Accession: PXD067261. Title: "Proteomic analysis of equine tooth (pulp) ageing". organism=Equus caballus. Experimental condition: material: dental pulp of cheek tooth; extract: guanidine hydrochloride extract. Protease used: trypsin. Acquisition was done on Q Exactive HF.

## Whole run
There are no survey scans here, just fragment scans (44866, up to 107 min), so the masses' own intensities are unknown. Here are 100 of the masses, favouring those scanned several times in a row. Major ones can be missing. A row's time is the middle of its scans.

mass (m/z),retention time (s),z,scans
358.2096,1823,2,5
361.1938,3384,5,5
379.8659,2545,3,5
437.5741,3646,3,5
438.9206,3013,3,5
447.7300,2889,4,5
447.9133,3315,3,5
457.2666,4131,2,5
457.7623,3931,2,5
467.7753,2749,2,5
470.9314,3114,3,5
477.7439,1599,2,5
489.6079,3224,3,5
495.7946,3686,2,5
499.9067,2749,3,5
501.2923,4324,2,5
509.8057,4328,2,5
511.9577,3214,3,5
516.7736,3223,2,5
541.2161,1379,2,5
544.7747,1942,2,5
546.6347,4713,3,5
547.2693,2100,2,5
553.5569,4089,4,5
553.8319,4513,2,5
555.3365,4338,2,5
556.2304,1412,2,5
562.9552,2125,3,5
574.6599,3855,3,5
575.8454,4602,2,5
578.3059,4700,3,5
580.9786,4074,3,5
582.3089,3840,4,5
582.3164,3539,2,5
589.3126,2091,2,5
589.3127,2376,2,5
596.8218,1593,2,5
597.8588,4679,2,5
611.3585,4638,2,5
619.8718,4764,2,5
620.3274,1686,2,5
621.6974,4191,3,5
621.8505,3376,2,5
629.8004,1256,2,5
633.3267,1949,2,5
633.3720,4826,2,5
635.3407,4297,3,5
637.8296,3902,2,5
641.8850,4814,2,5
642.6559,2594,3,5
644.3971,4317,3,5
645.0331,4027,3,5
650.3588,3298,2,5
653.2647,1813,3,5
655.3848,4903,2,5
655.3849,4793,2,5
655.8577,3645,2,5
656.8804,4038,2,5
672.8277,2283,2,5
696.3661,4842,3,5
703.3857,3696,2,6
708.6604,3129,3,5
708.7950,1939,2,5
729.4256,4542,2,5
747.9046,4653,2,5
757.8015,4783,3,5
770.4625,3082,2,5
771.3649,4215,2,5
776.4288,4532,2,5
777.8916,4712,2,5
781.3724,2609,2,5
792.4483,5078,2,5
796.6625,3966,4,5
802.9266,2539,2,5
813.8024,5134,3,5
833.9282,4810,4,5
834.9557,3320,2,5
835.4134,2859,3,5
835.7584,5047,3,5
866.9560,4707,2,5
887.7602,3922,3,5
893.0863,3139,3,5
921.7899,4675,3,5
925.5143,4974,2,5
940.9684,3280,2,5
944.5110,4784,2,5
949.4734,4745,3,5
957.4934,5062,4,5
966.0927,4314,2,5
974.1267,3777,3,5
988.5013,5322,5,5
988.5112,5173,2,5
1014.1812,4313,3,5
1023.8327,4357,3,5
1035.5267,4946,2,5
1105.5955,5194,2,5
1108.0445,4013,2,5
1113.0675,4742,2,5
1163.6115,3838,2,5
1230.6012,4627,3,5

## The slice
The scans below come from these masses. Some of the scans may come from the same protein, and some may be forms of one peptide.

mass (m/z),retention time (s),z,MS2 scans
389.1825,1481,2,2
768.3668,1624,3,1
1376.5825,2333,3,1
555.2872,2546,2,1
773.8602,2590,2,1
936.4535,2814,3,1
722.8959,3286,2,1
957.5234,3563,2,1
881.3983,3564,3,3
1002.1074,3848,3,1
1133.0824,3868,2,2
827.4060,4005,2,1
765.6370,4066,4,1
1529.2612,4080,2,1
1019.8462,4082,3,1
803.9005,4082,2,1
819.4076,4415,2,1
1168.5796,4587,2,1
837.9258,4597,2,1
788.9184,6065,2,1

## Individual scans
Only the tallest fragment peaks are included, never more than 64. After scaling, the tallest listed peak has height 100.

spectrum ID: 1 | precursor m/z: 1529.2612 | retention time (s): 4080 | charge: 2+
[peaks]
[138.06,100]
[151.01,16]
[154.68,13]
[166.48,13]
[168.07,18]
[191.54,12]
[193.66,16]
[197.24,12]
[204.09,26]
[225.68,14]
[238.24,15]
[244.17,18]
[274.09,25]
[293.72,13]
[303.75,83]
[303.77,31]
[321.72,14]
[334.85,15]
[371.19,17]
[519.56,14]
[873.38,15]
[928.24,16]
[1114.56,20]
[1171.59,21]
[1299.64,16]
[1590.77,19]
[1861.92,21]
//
Explained peaks: y2 (244.17), int LEQ (371.19), b7 (873.38), y13 (1114.56), y14 (1171.59), y16 (1299.64), y18 (1590.77), y21 (1861.92)
Top candidate: ELEQVC[+57.0215]NPIITGLYQGAGGPGAGGFGAQAPK (confidence 60%)

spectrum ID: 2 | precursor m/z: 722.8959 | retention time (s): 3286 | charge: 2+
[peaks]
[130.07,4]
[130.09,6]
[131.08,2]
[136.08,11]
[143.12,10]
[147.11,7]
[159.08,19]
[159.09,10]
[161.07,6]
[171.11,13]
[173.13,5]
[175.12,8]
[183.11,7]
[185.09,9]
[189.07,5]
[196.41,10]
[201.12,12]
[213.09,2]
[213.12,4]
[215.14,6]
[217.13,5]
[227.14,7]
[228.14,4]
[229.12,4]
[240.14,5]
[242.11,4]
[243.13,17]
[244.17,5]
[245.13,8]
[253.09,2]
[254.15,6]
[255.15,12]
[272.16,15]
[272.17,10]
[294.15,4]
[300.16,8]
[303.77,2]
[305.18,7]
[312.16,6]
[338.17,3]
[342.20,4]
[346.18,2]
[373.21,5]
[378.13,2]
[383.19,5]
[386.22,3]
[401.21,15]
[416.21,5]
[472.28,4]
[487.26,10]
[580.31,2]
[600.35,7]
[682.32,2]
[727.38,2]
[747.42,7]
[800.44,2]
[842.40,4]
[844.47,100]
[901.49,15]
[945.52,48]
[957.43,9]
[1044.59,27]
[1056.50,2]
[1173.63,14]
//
Explained peaks: a2 (131.08), int GL-CO (143.12), b2 (159.08), int GL (171.11), int VT-CO (173.13), y1 (175.12), int VT-H2O (183.11), int VT (201.12), int IT (215.14), int PF-CO (217.13), int EV (229.12), int LE (243.13), a3 (244.17), int PF (245.13), b3-H2O (254.15), y2-NH3 (255.15), b3 (272.16), y2 (272.17), int GLE (300.16), int LEV (342.20), int TPF (346.18), a4 (373.21), b4-H2O (383.19), y3 (386.22), b4 (401.21), y4 (487.26), y5 (600.35), y6 (747.42), y7 (844.47), y8 (945.52), y9 (1044.59), b11 (1173.63)
Top candidate: TGLEVTPFITNPR (confidence 99%)

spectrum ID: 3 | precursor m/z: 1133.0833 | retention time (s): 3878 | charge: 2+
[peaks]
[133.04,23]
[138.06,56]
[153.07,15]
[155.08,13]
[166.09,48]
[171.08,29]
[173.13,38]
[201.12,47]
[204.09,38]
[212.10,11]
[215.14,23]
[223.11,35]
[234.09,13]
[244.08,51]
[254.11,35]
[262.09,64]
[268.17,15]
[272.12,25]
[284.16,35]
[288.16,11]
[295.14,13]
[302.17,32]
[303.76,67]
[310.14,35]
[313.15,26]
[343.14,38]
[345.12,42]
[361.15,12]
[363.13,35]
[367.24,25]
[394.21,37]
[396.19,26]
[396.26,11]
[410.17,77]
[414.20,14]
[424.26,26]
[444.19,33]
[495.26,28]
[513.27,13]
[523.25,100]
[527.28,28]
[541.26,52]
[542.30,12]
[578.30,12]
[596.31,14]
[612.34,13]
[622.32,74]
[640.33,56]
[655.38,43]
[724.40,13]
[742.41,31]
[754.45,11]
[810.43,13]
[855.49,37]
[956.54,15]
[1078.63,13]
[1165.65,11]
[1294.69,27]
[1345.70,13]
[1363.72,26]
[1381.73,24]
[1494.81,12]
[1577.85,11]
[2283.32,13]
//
Explained peaks: immonium C(cam) (133.04), y1 (166.09), int GPG (212.10), y2 (223.11), int PGL (268.17), int TLS-H2O (284.16), int TVS (288.16), int PSQ-H2O (295.14), int TLS (302.17), y3 (310.14), int PSQ (313.15), int C[+57.0215]TV-H2O (343.14), int TC[+57.0215]T-H2O (345.12), int C[+57.0215]TV (361.15), int TC[+57.0215]T (363.13), int PGLV (367.24), b5-H2O (410.17), int PSQT (414.20), a6 (513.27), b6-H2O (523.25), int PSQTL (527.28), b6 (541.26), a7 (612.34), b7-H2O (622.32), b7 (640.33), b13 (1294.69), b14-H2O (1363.72), b14 (1381.73), b15 (1494.81), b16-H2O (1577.85)
Top candidate: ESGPGLVKPSQTLSLTC[+57.0215]TVSGF (confidence 90%)

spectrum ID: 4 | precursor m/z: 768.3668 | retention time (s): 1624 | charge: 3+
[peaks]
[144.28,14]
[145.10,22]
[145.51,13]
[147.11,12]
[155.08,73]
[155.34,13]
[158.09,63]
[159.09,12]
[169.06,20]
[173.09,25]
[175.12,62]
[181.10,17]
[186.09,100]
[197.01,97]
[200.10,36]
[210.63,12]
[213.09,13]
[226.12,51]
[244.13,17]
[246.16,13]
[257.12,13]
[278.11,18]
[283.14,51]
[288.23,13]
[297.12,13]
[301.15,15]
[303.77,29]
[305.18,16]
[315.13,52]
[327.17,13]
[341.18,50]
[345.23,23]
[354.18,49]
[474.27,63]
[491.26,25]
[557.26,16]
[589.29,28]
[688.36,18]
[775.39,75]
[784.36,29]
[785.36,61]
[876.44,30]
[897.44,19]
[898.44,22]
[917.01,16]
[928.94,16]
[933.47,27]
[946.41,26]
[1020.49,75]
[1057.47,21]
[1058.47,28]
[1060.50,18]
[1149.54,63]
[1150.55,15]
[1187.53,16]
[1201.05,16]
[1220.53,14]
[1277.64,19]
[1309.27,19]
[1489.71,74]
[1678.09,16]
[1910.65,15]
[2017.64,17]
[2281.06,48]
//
Explained peaks: int AT-CO (145.10), int AT-H2O (155.08), y1-NH3 (158.09), int AT (173.09), y1 (175.12), int GQ (186.09), b3 (200.10), int PD (213.09), int DK (244.13), y2 (246.16), int QQ (257.12), b4-H2O (283.14), b4 (301.15), int PDK (341.18), y3 (345.23), b5-H2O (354.18), y4 (474.27), b7 (557.26), y5 (589.29), y6 (688.36), y7 (775.39), y8 (876.44), y17-H2O²⁺ (928.94), y9 (933.47), y10 (1020.49), y11 (1149.54), y12 (1277.64), y14 (1489.71)
Top candidate: GAATAGQQEPDKESGTSVDEVAR (confidence 99%)

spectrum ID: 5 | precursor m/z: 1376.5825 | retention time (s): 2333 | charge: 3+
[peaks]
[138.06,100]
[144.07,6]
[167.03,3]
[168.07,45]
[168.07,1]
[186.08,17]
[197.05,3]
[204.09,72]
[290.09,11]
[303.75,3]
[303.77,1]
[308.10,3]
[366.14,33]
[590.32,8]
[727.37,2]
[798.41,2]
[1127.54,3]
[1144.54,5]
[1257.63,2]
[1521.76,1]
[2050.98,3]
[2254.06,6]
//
Explained peaks: HexNAc fragment (138.06), HexNAc fragment (144.07), HexNAc-2H2O (168.07), HexNAc-H2O (186.08), HexNAc (204.09), HexHexNAc (366.14), y6 (590.32), y7 (727.37), y8 (798.41), y11 (1144.54), y12 (1257.63), Y0 (2050.98), Y1 (2254.06)
Top candidate: SSLNQTYIC[+57.0215]SVAHPASSTK carrying about 2077 Da of N-glycan of unsettled composition (confidence 90%)

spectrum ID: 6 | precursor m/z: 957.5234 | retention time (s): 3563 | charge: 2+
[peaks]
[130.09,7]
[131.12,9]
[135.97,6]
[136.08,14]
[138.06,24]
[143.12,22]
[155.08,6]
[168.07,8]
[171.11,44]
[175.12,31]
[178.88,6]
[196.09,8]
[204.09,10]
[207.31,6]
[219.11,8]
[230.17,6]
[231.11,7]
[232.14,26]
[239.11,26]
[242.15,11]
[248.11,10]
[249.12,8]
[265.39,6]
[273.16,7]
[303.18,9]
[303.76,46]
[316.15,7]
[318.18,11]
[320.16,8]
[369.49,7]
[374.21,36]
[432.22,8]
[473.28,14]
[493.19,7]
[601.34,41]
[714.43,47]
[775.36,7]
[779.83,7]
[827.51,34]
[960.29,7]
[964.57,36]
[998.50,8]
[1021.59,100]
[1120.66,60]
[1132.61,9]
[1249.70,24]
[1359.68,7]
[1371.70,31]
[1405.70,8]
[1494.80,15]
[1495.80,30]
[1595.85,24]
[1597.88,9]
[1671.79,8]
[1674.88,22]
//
Explained peaks: a2 (143.12), b2 (171.11), y1 (175.12), int AF (219.11), int FT-H2O (231.11), y2 (232.14), int IQ (242.15), int FT (249.12), y3 (303.18), b3 (318.18), int AFT (320.16), y4 (374.21), y5 (473.28), y6 (601.34), y7 (714.43), b8-H2O (775.36), y8 (827.51), y9 (964.57), y10 (1021.59), y11 (1120.66), y12 (1249.70), y15 (1494.80), y15 M+1 (1495.80), y16 (1595.85)
Top candidate: VAFTGSTEVGHLIQVAAGR at M+1 (confidence 99%)

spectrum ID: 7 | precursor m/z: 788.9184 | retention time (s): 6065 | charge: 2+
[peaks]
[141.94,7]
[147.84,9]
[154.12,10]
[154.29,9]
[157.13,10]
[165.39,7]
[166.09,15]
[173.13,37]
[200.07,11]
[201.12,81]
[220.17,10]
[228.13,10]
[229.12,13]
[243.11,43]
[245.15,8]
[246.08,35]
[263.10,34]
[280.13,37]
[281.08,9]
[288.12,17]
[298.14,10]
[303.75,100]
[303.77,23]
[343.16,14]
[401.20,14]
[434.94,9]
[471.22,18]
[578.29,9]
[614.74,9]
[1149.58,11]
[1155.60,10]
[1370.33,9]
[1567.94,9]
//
Explained peaks: y1 (166.09), a2 (201.12), b2 (229.12), y2-NH3 (263.10), y2 (280.13), int SEA (288.12), b3 (343.16), int LSEA (401.20), b4 (471.22)
Top candidate: DINQLSEALLSLNF (confidence 90%)

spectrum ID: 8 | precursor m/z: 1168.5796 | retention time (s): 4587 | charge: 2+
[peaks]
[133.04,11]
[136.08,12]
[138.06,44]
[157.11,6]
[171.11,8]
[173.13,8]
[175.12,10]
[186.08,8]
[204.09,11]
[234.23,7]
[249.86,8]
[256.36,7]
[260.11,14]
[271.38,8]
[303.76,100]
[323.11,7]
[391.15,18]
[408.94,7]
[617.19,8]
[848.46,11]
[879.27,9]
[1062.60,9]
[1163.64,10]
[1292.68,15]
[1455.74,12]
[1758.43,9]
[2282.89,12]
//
Explained peaks: immonium C(cam) (133.04), immonium Y (136.08), y1-H2O (157.11), y1 (175.12), b2 (260.11), b3 (391.15), y8 (848.46), y10 (1062.60), y11 (1163.64), y12 (1292.68), y13 (1455.74)
Top candidate: VC[+57.0215]MVYDLYETLTPVATAYAR (confidence 90%)

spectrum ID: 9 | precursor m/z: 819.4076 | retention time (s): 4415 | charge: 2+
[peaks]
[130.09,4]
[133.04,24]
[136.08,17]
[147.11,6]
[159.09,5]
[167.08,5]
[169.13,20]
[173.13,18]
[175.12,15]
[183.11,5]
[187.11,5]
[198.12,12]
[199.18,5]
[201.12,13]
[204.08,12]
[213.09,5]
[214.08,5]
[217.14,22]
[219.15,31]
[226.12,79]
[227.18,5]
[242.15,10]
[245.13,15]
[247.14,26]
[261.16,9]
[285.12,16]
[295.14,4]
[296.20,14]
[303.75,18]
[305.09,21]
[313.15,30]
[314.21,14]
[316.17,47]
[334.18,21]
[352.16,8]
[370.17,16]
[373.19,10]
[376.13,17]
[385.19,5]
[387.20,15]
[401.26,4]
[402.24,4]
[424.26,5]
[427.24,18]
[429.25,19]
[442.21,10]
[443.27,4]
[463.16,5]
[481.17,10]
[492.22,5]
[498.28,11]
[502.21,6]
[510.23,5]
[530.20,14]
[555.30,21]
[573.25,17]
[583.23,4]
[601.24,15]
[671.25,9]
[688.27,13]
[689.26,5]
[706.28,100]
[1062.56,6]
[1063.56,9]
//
Explained peaks: immonium C(cam) (133.04), a2 (219.15), int AGI (242.15), b2 (247.14), int PQS-H2O (295.14), int SIL-H2O (296.20), int SGC[+57.0215] (305.09), int PQS (313.15), int SIL (314.21), b3-H2O (316.17), b3 (334.18), int PQSG (370.17), int LMAG (373.19), y4-H2O (376.13), b4-H2O (429.25), y5-H2O (463.16), y5 (481.17), int PQSGC[+57.0215] (530.20), int PQSGC[+57.0215]A (601.24), y7-H2O (688.27), y7-NH3 (689.26), y7 (706.28)
Top candidate: FVSILMAGIPQSGC[+57.0215]AS (confidence 90%)

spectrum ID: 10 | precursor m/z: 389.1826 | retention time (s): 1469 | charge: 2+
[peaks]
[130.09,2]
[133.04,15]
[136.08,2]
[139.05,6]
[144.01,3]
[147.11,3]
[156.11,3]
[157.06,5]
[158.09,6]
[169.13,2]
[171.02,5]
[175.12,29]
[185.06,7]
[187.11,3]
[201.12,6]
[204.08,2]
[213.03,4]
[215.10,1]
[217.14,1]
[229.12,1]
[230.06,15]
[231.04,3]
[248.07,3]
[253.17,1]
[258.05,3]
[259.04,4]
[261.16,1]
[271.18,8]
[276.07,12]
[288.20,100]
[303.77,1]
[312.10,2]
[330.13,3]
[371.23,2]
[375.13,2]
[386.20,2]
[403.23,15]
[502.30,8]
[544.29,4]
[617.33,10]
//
Explained peaks: y1-NH3 (158.09), y1 (175.12), int DL-CO (201.12), int DL (229.12), y2-NH3 (271.18), y2 (288.20), b4 (375.13), y3-NH3 (386.20), y3 (403.23)
Top candidate: GAMDDLR (confidence 90%)

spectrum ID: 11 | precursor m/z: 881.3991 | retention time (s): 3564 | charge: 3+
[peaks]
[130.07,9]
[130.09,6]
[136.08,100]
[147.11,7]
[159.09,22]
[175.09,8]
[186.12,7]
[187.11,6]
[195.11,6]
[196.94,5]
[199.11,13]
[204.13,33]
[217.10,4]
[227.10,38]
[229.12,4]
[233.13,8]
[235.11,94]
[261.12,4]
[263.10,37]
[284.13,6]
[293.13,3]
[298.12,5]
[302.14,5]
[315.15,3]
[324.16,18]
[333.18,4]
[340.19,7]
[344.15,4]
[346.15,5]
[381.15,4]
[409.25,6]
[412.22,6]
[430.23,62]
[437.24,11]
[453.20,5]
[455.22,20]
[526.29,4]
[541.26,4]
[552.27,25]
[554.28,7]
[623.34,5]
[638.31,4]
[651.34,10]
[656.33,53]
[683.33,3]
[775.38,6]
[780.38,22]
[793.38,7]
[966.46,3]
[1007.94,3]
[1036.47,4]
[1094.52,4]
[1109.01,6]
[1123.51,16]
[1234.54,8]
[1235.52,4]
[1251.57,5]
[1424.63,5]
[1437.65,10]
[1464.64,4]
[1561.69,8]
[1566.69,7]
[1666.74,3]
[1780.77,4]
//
Explained peaks: y1-NH3 (130.09), immonium Y (136.08), y1 (147.11), immonium W (159.09), y2-H2O (186.12), y2-NH3 (187.11), int PP (195.11), int PE-CO (199.11), y2 (204.13), int PE (227.10), int ID (229.12), int YP-CO (233.13), a2 (235.11), int YP (261.12), b2 (263.10), int PEG (284.13), int WQ (315.15), int PPE (324.16), y3 (333.18), int PEI (340.19), int DVE (344.15), y4-H2O (412.22), y4 (430.23), int PPEI (437.24), int PEPE (453.20), int PEID (455.22), y5-H2O (541.26), int PPEID (552.27), int PEIDV (554.28), y6-H2O (638.31), int PPEIDV (651.34), y6 (656.33), int PEIDVE (683.33), y7-H2O (775.38), y7 (793.38), y9 (1036.47), y19²⁺ (1109.01), y10 (1123.51), y11-NH3 (1234.54), y11 (1251.57), y12 (1437.65), y13 (1566.69), y15 (1780.77)
Top candidate: DFYPPEIDVEWQSNEHPEPEGK (confidence 99%)

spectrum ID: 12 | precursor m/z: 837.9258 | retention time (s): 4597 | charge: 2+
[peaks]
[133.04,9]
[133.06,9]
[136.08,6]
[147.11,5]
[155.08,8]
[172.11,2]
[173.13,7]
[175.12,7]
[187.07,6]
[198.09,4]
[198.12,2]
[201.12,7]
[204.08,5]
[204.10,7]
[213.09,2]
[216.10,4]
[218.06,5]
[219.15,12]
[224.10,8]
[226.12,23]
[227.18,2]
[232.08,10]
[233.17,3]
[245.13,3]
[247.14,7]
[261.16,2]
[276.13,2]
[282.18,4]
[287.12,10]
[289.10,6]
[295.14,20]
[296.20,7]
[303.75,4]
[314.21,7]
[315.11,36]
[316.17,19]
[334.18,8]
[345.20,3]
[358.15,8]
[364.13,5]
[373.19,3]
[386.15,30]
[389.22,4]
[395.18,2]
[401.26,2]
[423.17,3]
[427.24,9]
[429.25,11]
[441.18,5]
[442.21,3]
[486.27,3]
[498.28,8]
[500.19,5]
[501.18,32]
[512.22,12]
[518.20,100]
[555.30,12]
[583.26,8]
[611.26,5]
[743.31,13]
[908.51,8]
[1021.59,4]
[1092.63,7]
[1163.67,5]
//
Explained peaks: immonium C(cam) (133.04), y1 (133.06), y2-NH3 (187.07), y2 (204.10), a2 (219.15), b2 (247.14), int GC[+57.0215]A (289.10), int SIL-H2O (296.20), int SIL (314.21), int PGC[+57.0215] (315.11), b3-H2O (316.17), b3 (334.18), y3 (364.13), int LMAG (373.19), int PGC[+57.0215]A (386.15), b4-H2O (429.25), y5-NH3 (501.18), y5 (518.20), int PQPGC[+57.0215]A (611.26), y7 (743.31)
Top candidate: FVSILMAGIPQPGC[+57.0215]AN (confidence 90%)

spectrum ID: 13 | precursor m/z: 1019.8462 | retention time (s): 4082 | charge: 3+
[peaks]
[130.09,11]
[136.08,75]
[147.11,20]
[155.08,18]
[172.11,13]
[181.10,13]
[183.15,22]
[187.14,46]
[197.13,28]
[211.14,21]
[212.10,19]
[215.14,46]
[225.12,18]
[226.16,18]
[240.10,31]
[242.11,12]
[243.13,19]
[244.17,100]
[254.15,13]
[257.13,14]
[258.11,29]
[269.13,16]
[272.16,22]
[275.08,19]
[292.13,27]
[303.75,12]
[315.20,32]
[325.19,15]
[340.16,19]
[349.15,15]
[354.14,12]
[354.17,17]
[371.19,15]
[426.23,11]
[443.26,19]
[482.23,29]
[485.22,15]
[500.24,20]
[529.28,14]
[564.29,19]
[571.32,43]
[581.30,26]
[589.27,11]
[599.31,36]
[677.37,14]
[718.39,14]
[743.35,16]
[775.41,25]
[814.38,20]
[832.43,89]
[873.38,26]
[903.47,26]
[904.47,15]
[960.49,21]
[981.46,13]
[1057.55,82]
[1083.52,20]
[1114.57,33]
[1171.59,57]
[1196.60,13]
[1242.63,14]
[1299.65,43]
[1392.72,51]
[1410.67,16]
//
Explained peaks: y1-NH3 (130.09), immonium Y (136.08), y1 (147.11), int GP (155.08), int PI-CO (183.15), int PI (211.14), int NP (212.10), a2 (215.14), b2-H2O (225.12), y2-H2O (226.16), int EQ-H2O (240.10), b2 (243.13), y2 (244.17), int ITG-H2O (254.15), int QGA (257.13), int EQ (258.11), int GGPG (269.13), int ITG (272.16), int C[+57.0215]N (275.08), int YQ (292.13), y3 (315.20), int NPI (325.19), int PGAGG (340.16), int YQG (349.15), b3-H2O (354.17), int LEQ (371.19), y4-NH3 (426.23), y4 (443.26), b4-H2O (482.23), int C[+57.0215]NPI (485.22), b4 (500.24), y12²⁺ (529.28), y6 (571.32), b5-H2O (581.30), b5 (599.31), y7 (718.39), y8 (775.41), y9 (832.43), b7 (873.38), y10 (903.47), y11 (960.49), y12 (1057.55), b9 (1083.52), y13 (1114.57), y14 (1171.59), b10 (1196.60), y15 (1242.63), y16 (1299.65), y17-NH3 (1410.67)
Top candidate: ELEQVC[+57.0215]NPIITGLYQGAGGPGAGGFGAQAPK (confidence 99%)

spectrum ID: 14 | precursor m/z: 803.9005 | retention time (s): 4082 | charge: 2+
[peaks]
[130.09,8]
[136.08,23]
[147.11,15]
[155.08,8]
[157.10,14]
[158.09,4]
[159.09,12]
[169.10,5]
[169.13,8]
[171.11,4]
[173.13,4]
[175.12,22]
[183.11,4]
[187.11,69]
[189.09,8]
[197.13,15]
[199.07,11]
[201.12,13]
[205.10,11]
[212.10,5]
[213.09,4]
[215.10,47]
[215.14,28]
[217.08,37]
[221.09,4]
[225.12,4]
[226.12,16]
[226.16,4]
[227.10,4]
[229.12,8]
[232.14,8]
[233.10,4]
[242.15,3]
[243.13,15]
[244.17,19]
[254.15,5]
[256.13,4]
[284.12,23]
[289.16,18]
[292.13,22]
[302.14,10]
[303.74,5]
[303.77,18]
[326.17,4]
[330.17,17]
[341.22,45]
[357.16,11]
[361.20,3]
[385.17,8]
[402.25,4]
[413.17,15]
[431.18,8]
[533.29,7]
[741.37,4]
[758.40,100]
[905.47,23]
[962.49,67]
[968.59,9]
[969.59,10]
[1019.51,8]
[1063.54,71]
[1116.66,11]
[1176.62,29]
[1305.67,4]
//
Explained peaks: y1-NH3 (158.09), int LG (171.11), y1 (175.12), a2 (187.11), int SE-CO (189.09), int LT-H2O (197.13), int SE-H2O (199.07), b2 (215.10), int LT (215.14), int SE (217.08), int EL-H2O (225.12), int PQ (226.12), y2 (232.14), int EL (243.13), b3-H2O (284.12), y3 (289.16), b3 (302.14), int SEL (330.17), int PQM (357.16), y4 (402.25), b4-H2O (413.17), b4 (431.18), y5 (533.29), y7-NH3 (741.37), y7 (758.40), y8 (905.47), y9 (962.49), y10 (1063.54), y11 (1176.62), y12 (1305.67)
Top candidate: DVSELTGFPQMLGGR (confidence 99%)

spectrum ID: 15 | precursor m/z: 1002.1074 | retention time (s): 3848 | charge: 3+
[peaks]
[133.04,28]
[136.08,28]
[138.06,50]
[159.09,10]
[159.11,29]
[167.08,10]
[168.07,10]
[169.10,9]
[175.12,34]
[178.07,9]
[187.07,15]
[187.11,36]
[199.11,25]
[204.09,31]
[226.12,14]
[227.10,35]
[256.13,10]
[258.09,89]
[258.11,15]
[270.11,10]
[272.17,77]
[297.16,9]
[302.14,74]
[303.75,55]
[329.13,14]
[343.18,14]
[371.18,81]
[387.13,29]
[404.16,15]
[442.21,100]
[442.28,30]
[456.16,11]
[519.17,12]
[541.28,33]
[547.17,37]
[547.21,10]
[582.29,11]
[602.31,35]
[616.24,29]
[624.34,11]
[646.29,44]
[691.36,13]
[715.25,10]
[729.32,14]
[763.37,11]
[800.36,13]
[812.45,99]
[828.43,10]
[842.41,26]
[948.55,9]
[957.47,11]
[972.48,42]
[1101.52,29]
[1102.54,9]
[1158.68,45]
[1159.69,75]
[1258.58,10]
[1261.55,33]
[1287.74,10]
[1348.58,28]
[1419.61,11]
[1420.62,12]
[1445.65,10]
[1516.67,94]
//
Explained peaks: -
Top candidate: unidentified

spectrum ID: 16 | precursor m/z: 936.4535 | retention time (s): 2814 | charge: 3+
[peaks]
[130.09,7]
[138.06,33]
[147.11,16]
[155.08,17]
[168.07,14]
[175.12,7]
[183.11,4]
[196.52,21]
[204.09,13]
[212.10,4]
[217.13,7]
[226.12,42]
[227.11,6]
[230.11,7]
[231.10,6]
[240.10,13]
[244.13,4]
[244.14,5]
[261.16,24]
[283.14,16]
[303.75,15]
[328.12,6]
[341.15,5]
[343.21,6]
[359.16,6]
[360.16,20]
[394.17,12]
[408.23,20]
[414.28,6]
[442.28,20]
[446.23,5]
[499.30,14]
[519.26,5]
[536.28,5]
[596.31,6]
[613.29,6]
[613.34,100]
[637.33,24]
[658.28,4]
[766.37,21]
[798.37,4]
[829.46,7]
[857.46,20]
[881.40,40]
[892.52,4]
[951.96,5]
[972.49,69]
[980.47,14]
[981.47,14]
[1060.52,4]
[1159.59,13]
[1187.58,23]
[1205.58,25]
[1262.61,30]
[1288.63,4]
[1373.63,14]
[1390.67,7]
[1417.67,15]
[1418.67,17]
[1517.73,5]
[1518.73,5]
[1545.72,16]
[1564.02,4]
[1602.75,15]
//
Explained peaks: y1-NH3 (130.09), y1 (147.11), int GP (155.08), int NP (212.10), int PQ (226.12), b2-NH3 (227.11), int QT (230.11), int TE (231.10), y2-NH3 (244.13), b2 (244.14), y2 (261.16), int QGP (283.14), int QTE-H2O (341.15), b3 (343.21), int QTE (359.16), int PFD (360.16), y3 (408.23), a4 (414.28), b4 (442.28), b5 (499.30), y4-NH3 (519.26), y4 (536.28), b6-NH3 (596.31), b6 (613.34), y5 (637.33), y6 (766.37), a8 (829.46), b8 (857.46), y7 (881.40), b9 (972.49), y8 (980.47), y8 M+1 (981.47), a11 (1159.59), b11 (1187.58), y10 (1205.58), y11 (1262.61), b12 (1288.63), y12-NH3 (1373.63), y12 (1390.67), b13 (1417.67), b13 M+1 (1418.67), b14 (1545.72), b15 (1602.75)
Top candidate: SRVVGNPFDSQTEQGPQVDETQFNK (confidence 99%)

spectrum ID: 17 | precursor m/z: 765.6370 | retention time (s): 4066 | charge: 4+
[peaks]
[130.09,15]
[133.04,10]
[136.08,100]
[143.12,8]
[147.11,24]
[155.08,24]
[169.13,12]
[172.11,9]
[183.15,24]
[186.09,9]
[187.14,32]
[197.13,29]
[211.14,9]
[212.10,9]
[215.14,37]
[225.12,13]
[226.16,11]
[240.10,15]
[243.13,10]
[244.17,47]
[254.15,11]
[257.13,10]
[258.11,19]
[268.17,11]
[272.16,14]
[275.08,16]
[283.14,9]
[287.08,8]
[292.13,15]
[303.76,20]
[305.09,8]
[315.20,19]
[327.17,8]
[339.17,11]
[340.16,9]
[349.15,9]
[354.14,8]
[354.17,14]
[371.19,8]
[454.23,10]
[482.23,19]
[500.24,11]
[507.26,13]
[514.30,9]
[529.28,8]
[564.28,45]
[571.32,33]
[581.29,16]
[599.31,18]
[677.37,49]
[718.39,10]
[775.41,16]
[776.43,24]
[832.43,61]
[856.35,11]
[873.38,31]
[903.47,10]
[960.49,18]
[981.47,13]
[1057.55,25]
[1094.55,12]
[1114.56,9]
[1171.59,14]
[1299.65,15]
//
Explained peaks: y1-NH3 (130.09), immonium C(cam) (133.04), immonium Y (136.08), y1 (147.11), int GP (155.08), int PI-CO (183.15), int QG (186.09), int PI (211.14), int NP (212.10), a2 (215.14), b2-H2O (225.12), y2-H2O (226.16), int EQ-H2O (240.10), b2 (243.13), y2 (244.17), int ITG-H2O (254.15), int QGA (257.13), int EQ (258.11), int ITG (272.16), int C[+57.0215]N (275.08), int AGGP (283.14), int YQ (292.13), y3 (315.20), int PGAGG (340.16), int YQG (349.15), b3-H2O (354.17), int LEQ (371.19), b4-H2O (482.23), b4 (500.24), y5 (514.30), y12²⁺ (529.28), y6 (571.32), b5-H2O (581.29), b5 (599.31), y7 (718.39), y8 (775.41), y9 (832.43), b7-NH3 (856.35), b7 (873.38), y10 (903.47), y11 (960.49), y12 (1057.55), y13 (1114.56), y14 (1171.59), y16 (1299.65)
Top candidate: ELEQVC[+57.0215]NPIITGLYQGAGGPGAGGFGAQAPK at M+2 (confidence 98%)

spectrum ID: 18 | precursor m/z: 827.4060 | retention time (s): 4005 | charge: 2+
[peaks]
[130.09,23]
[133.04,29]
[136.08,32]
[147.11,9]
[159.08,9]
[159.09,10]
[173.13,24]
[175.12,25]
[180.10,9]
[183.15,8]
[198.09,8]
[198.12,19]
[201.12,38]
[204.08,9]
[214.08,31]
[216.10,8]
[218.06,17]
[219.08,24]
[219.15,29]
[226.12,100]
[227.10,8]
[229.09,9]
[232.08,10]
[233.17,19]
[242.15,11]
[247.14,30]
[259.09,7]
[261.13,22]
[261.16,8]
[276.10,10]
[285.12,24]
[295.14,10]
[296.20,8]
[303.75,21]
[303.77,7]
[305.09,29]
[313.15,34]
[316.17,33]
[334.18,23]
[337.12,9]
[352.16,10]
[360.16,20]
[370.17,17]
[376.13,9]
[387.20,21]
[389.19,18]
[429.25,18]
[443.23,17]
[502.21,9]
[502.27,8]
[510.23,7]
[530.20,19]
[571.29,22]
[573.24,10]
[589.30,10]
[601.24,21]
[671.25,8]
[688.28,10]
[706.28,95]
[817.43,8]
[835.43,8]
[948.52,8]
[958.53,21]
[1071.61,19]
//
Compared with scan 9, the neutral mass is about 16.00 Da heavier. Recurring here: that scan's b2, b3 and y7.
Explained peaks: immonium C(cam) (133.04), y2-H2O (159.08), a2 (219.15), int AGI (242.15), b2 (247.14), int M[+15.9949]AG (276.10), int PQS-H2O (295.14), int SGC[+57.0215] (305.09), int PQS (313.15), b3-H2O (316.17), b3 (334.18), y3 (337.12), int PQSG (370.17), y4-H2O (376.13), int LM[+15.9949]AG (389.19), b4-H2O (429.25), int PQSGC[+57.0215] (530.20), int PQSGC[+57.0215]A (601.24), y7-H2O (688.28), y7 (706.28), b8-H2O (817.43), b8 (835.43), b9 (948.52)
Top candidate: FVSILM[+15.9949]AGIPQSGC[+57.0215]AS (confidence 90%)

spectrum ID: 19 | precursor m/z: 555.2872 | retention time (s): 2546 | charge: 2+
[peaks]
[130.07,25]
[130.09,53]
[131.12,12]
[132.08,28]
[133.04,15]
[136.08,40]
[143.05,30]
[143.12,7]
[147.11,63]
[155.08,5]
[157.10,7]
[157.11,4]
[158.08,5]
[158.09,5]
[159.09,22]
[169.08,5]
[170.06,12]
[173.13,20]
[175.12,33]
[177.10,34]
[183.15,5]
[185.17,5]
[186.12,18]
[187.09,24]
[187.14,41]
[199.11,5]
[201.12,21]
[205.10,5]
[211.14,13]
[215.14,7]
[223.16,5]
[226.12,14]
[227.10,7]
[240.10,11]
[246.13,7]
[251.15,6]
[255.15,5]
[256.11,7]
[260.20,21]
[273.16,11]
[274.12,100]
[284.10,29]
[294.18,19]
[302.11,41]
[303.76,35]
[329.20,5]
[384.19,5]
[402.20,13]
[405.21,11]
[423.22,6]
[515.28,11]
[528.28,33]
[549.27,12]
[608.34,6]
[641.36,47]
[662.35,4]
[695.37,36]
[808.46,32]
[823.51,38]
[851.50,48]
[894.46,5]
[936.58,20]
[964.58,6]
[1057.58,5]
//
Explained peaks: y1-NH3 (130.09), y1 (147.11), immonium W (159.09), int SGK-H2O (255.15), int SGK (273.16), a2 (274.12), b2-H2O (284.10), y2 (294.18), b2 (302.11), int SGKE (402.20), y3-H2O (405.21), y3 (423.22), y5 (608.34), y6 (695.37), y7 (808.46)
Top candidate: DWLSGKEFK (confidence 99%)

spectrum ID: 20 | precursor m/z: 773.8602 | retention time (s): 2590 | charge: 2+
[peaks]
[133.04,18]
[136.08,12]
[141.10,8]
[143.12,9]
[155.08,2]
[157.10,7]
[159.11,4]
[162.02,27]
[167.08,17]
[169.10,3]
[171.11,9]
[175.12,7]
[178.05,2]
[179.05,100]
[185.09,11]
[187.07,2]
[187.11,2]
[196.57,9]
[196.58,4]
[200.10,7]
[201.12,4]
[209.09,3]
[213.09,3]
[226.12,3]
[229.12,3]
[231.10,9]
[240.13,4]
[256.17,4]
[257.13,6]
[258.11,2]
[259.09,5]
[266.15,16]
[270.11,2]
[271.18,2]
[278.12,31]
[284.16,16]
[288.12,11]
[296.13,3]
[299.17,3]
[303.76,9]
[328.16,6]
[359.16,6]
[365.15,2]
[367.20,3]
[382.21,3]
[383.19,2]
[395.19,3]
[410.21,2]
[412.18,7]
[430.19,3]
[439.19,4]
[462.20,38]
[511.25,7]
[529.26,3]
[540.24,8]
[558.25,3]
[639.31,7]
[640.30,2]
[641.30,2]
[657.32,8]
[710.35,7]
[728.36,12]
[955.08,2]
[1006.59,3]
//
Explained peaks: immonium C(cam) (133.04), a2 (143.12), int PS-CO (157.10), int SV-CO (159.11), int PS-H2O (167.08), int SV-H2O (169.10), b2 (171.11), y1 (179.05), int PS (185.09), int EG (187.07), int SV (187.11), int AQ (200.10), int VT (201.12), int TE-H2O (213.09), int VE (229.12), int TE (231.10), int GAQ (257.13), int EGA (258.11), int EE (259.09), int PSV-H2O (266.15), int TEG-H2O (270.11), y2 (278.12), int PSV (284.16), int TEG (288.12), int QAV (299.17), int GAQA (328.16), int TEGA (359.16), y3 (365.15), b4-H2O (383.19), y4 (462.20), b6-H2O (511.25), b6 (529.26), b7-H2O (639.31), b7 (657.32), b8-H2O (710.35), b8 (728.36)
Top candidate: AVTEGAQAVEEPSVC[+57.0215] (confidence 99%)

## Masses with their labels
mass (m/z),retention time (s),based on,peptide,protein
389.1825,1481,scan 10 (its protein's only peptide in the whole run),GAMDDLR,DNAH10 (rests on one peptide)
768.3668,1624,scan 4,GAATAGQQEPDKESGTSVDEVAR,Methionine aminopeptidase (K9K4G8)
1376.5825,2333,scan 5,SSLNQTYIC[+57.0215]SVAHPASSTK carrying about 2077 Da of N-glycan of unsettled composition,IGHM
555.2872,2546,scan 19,DWLSGKEFK,IGHM
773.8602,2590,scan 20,AVTEGAQAVEEPSVC[+57.0215],NDUFS1
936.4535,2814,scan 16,SRVVGNPFDSQTEQGPQVDETQFNK,ALDH2
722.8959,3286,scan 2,TGLEVTPFITNPR,ASPA
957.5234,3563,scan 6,VAFTGSTEVGHLIQVAAGR at M+1,ALDH2
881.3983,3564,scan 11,DFYPPEIDVEWQSNEHPEPEGK,IGHM
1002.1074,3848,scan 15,unknown,-
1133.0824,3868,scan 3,ESGPGLVKPSQTLSLTC[+57.0215]TVSGF,IGHM
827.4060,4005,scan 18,FVSILM[+15.9949]AGIPQSGC[+57.0215]AS,Purine nucleoside phosphorylase (F7AZD1)
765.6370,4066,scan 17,ELEQVC[+57.0215]NPIITGLYQGAGGPGAGGFGAQAPK at M+2,HSPA1B
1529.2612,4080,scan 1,ELEQVC[+57.0215]NPIITGLYQGAGGPGAGGFGAQAPK (uncertain),"HSPA1B, if the peptide is right"
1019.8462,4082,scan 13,ELEQVC[+57.0215]NPIITGLYQGAGGPGAGGFGAQAPK,HSPA1B
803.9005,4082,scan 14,DVSELTGFPQMLGGR,ATIC
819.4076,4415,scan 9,FVSILMAGIPQSGC[+57.0215]AS,Purine nucleoside phosphorylase (F7AZD1)
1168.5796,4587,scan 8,VC[+57.0215]MVYDLYETLTPVATAYAR,ATIC
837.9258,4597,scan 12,FVSILMAGIPQPGC[+57.0215]AN,a variant or close relative of Purine nucleoside phosphorylase (F7AZD1)
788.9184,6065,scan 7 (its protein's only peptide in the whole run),DINQLSEALLSLNF,KHNYN (rests on one peptide)

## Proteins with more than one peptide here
- Scans 3, 5, 11 and 19: 4 peptides of Immunoglobulin heavy constant mu (IGHM, H9GZQ9). These scans cover residues 25-46, 203-221, 319-327 and 378-399 of its 525 residues.
- Scans 6 and 16: 2 peptides of Aldehyde dehydrogenase, mitochondrial (ALDH2, P12762). These scans cover residues 241-259 and 328-352 of its 500 residues.
- Scans 8 and 14: 2 peptides of Bifunctional purine biosynthesis protein ATIC (ATIC, F7C555). These scans cover residues 50-64 and 286-305 of its 618 residues.
- Scans 9, 12 and 18: 2 peptides of Purine nucleoside phosphorylase (LOC100072592, F7AZD1) or of its close relatives.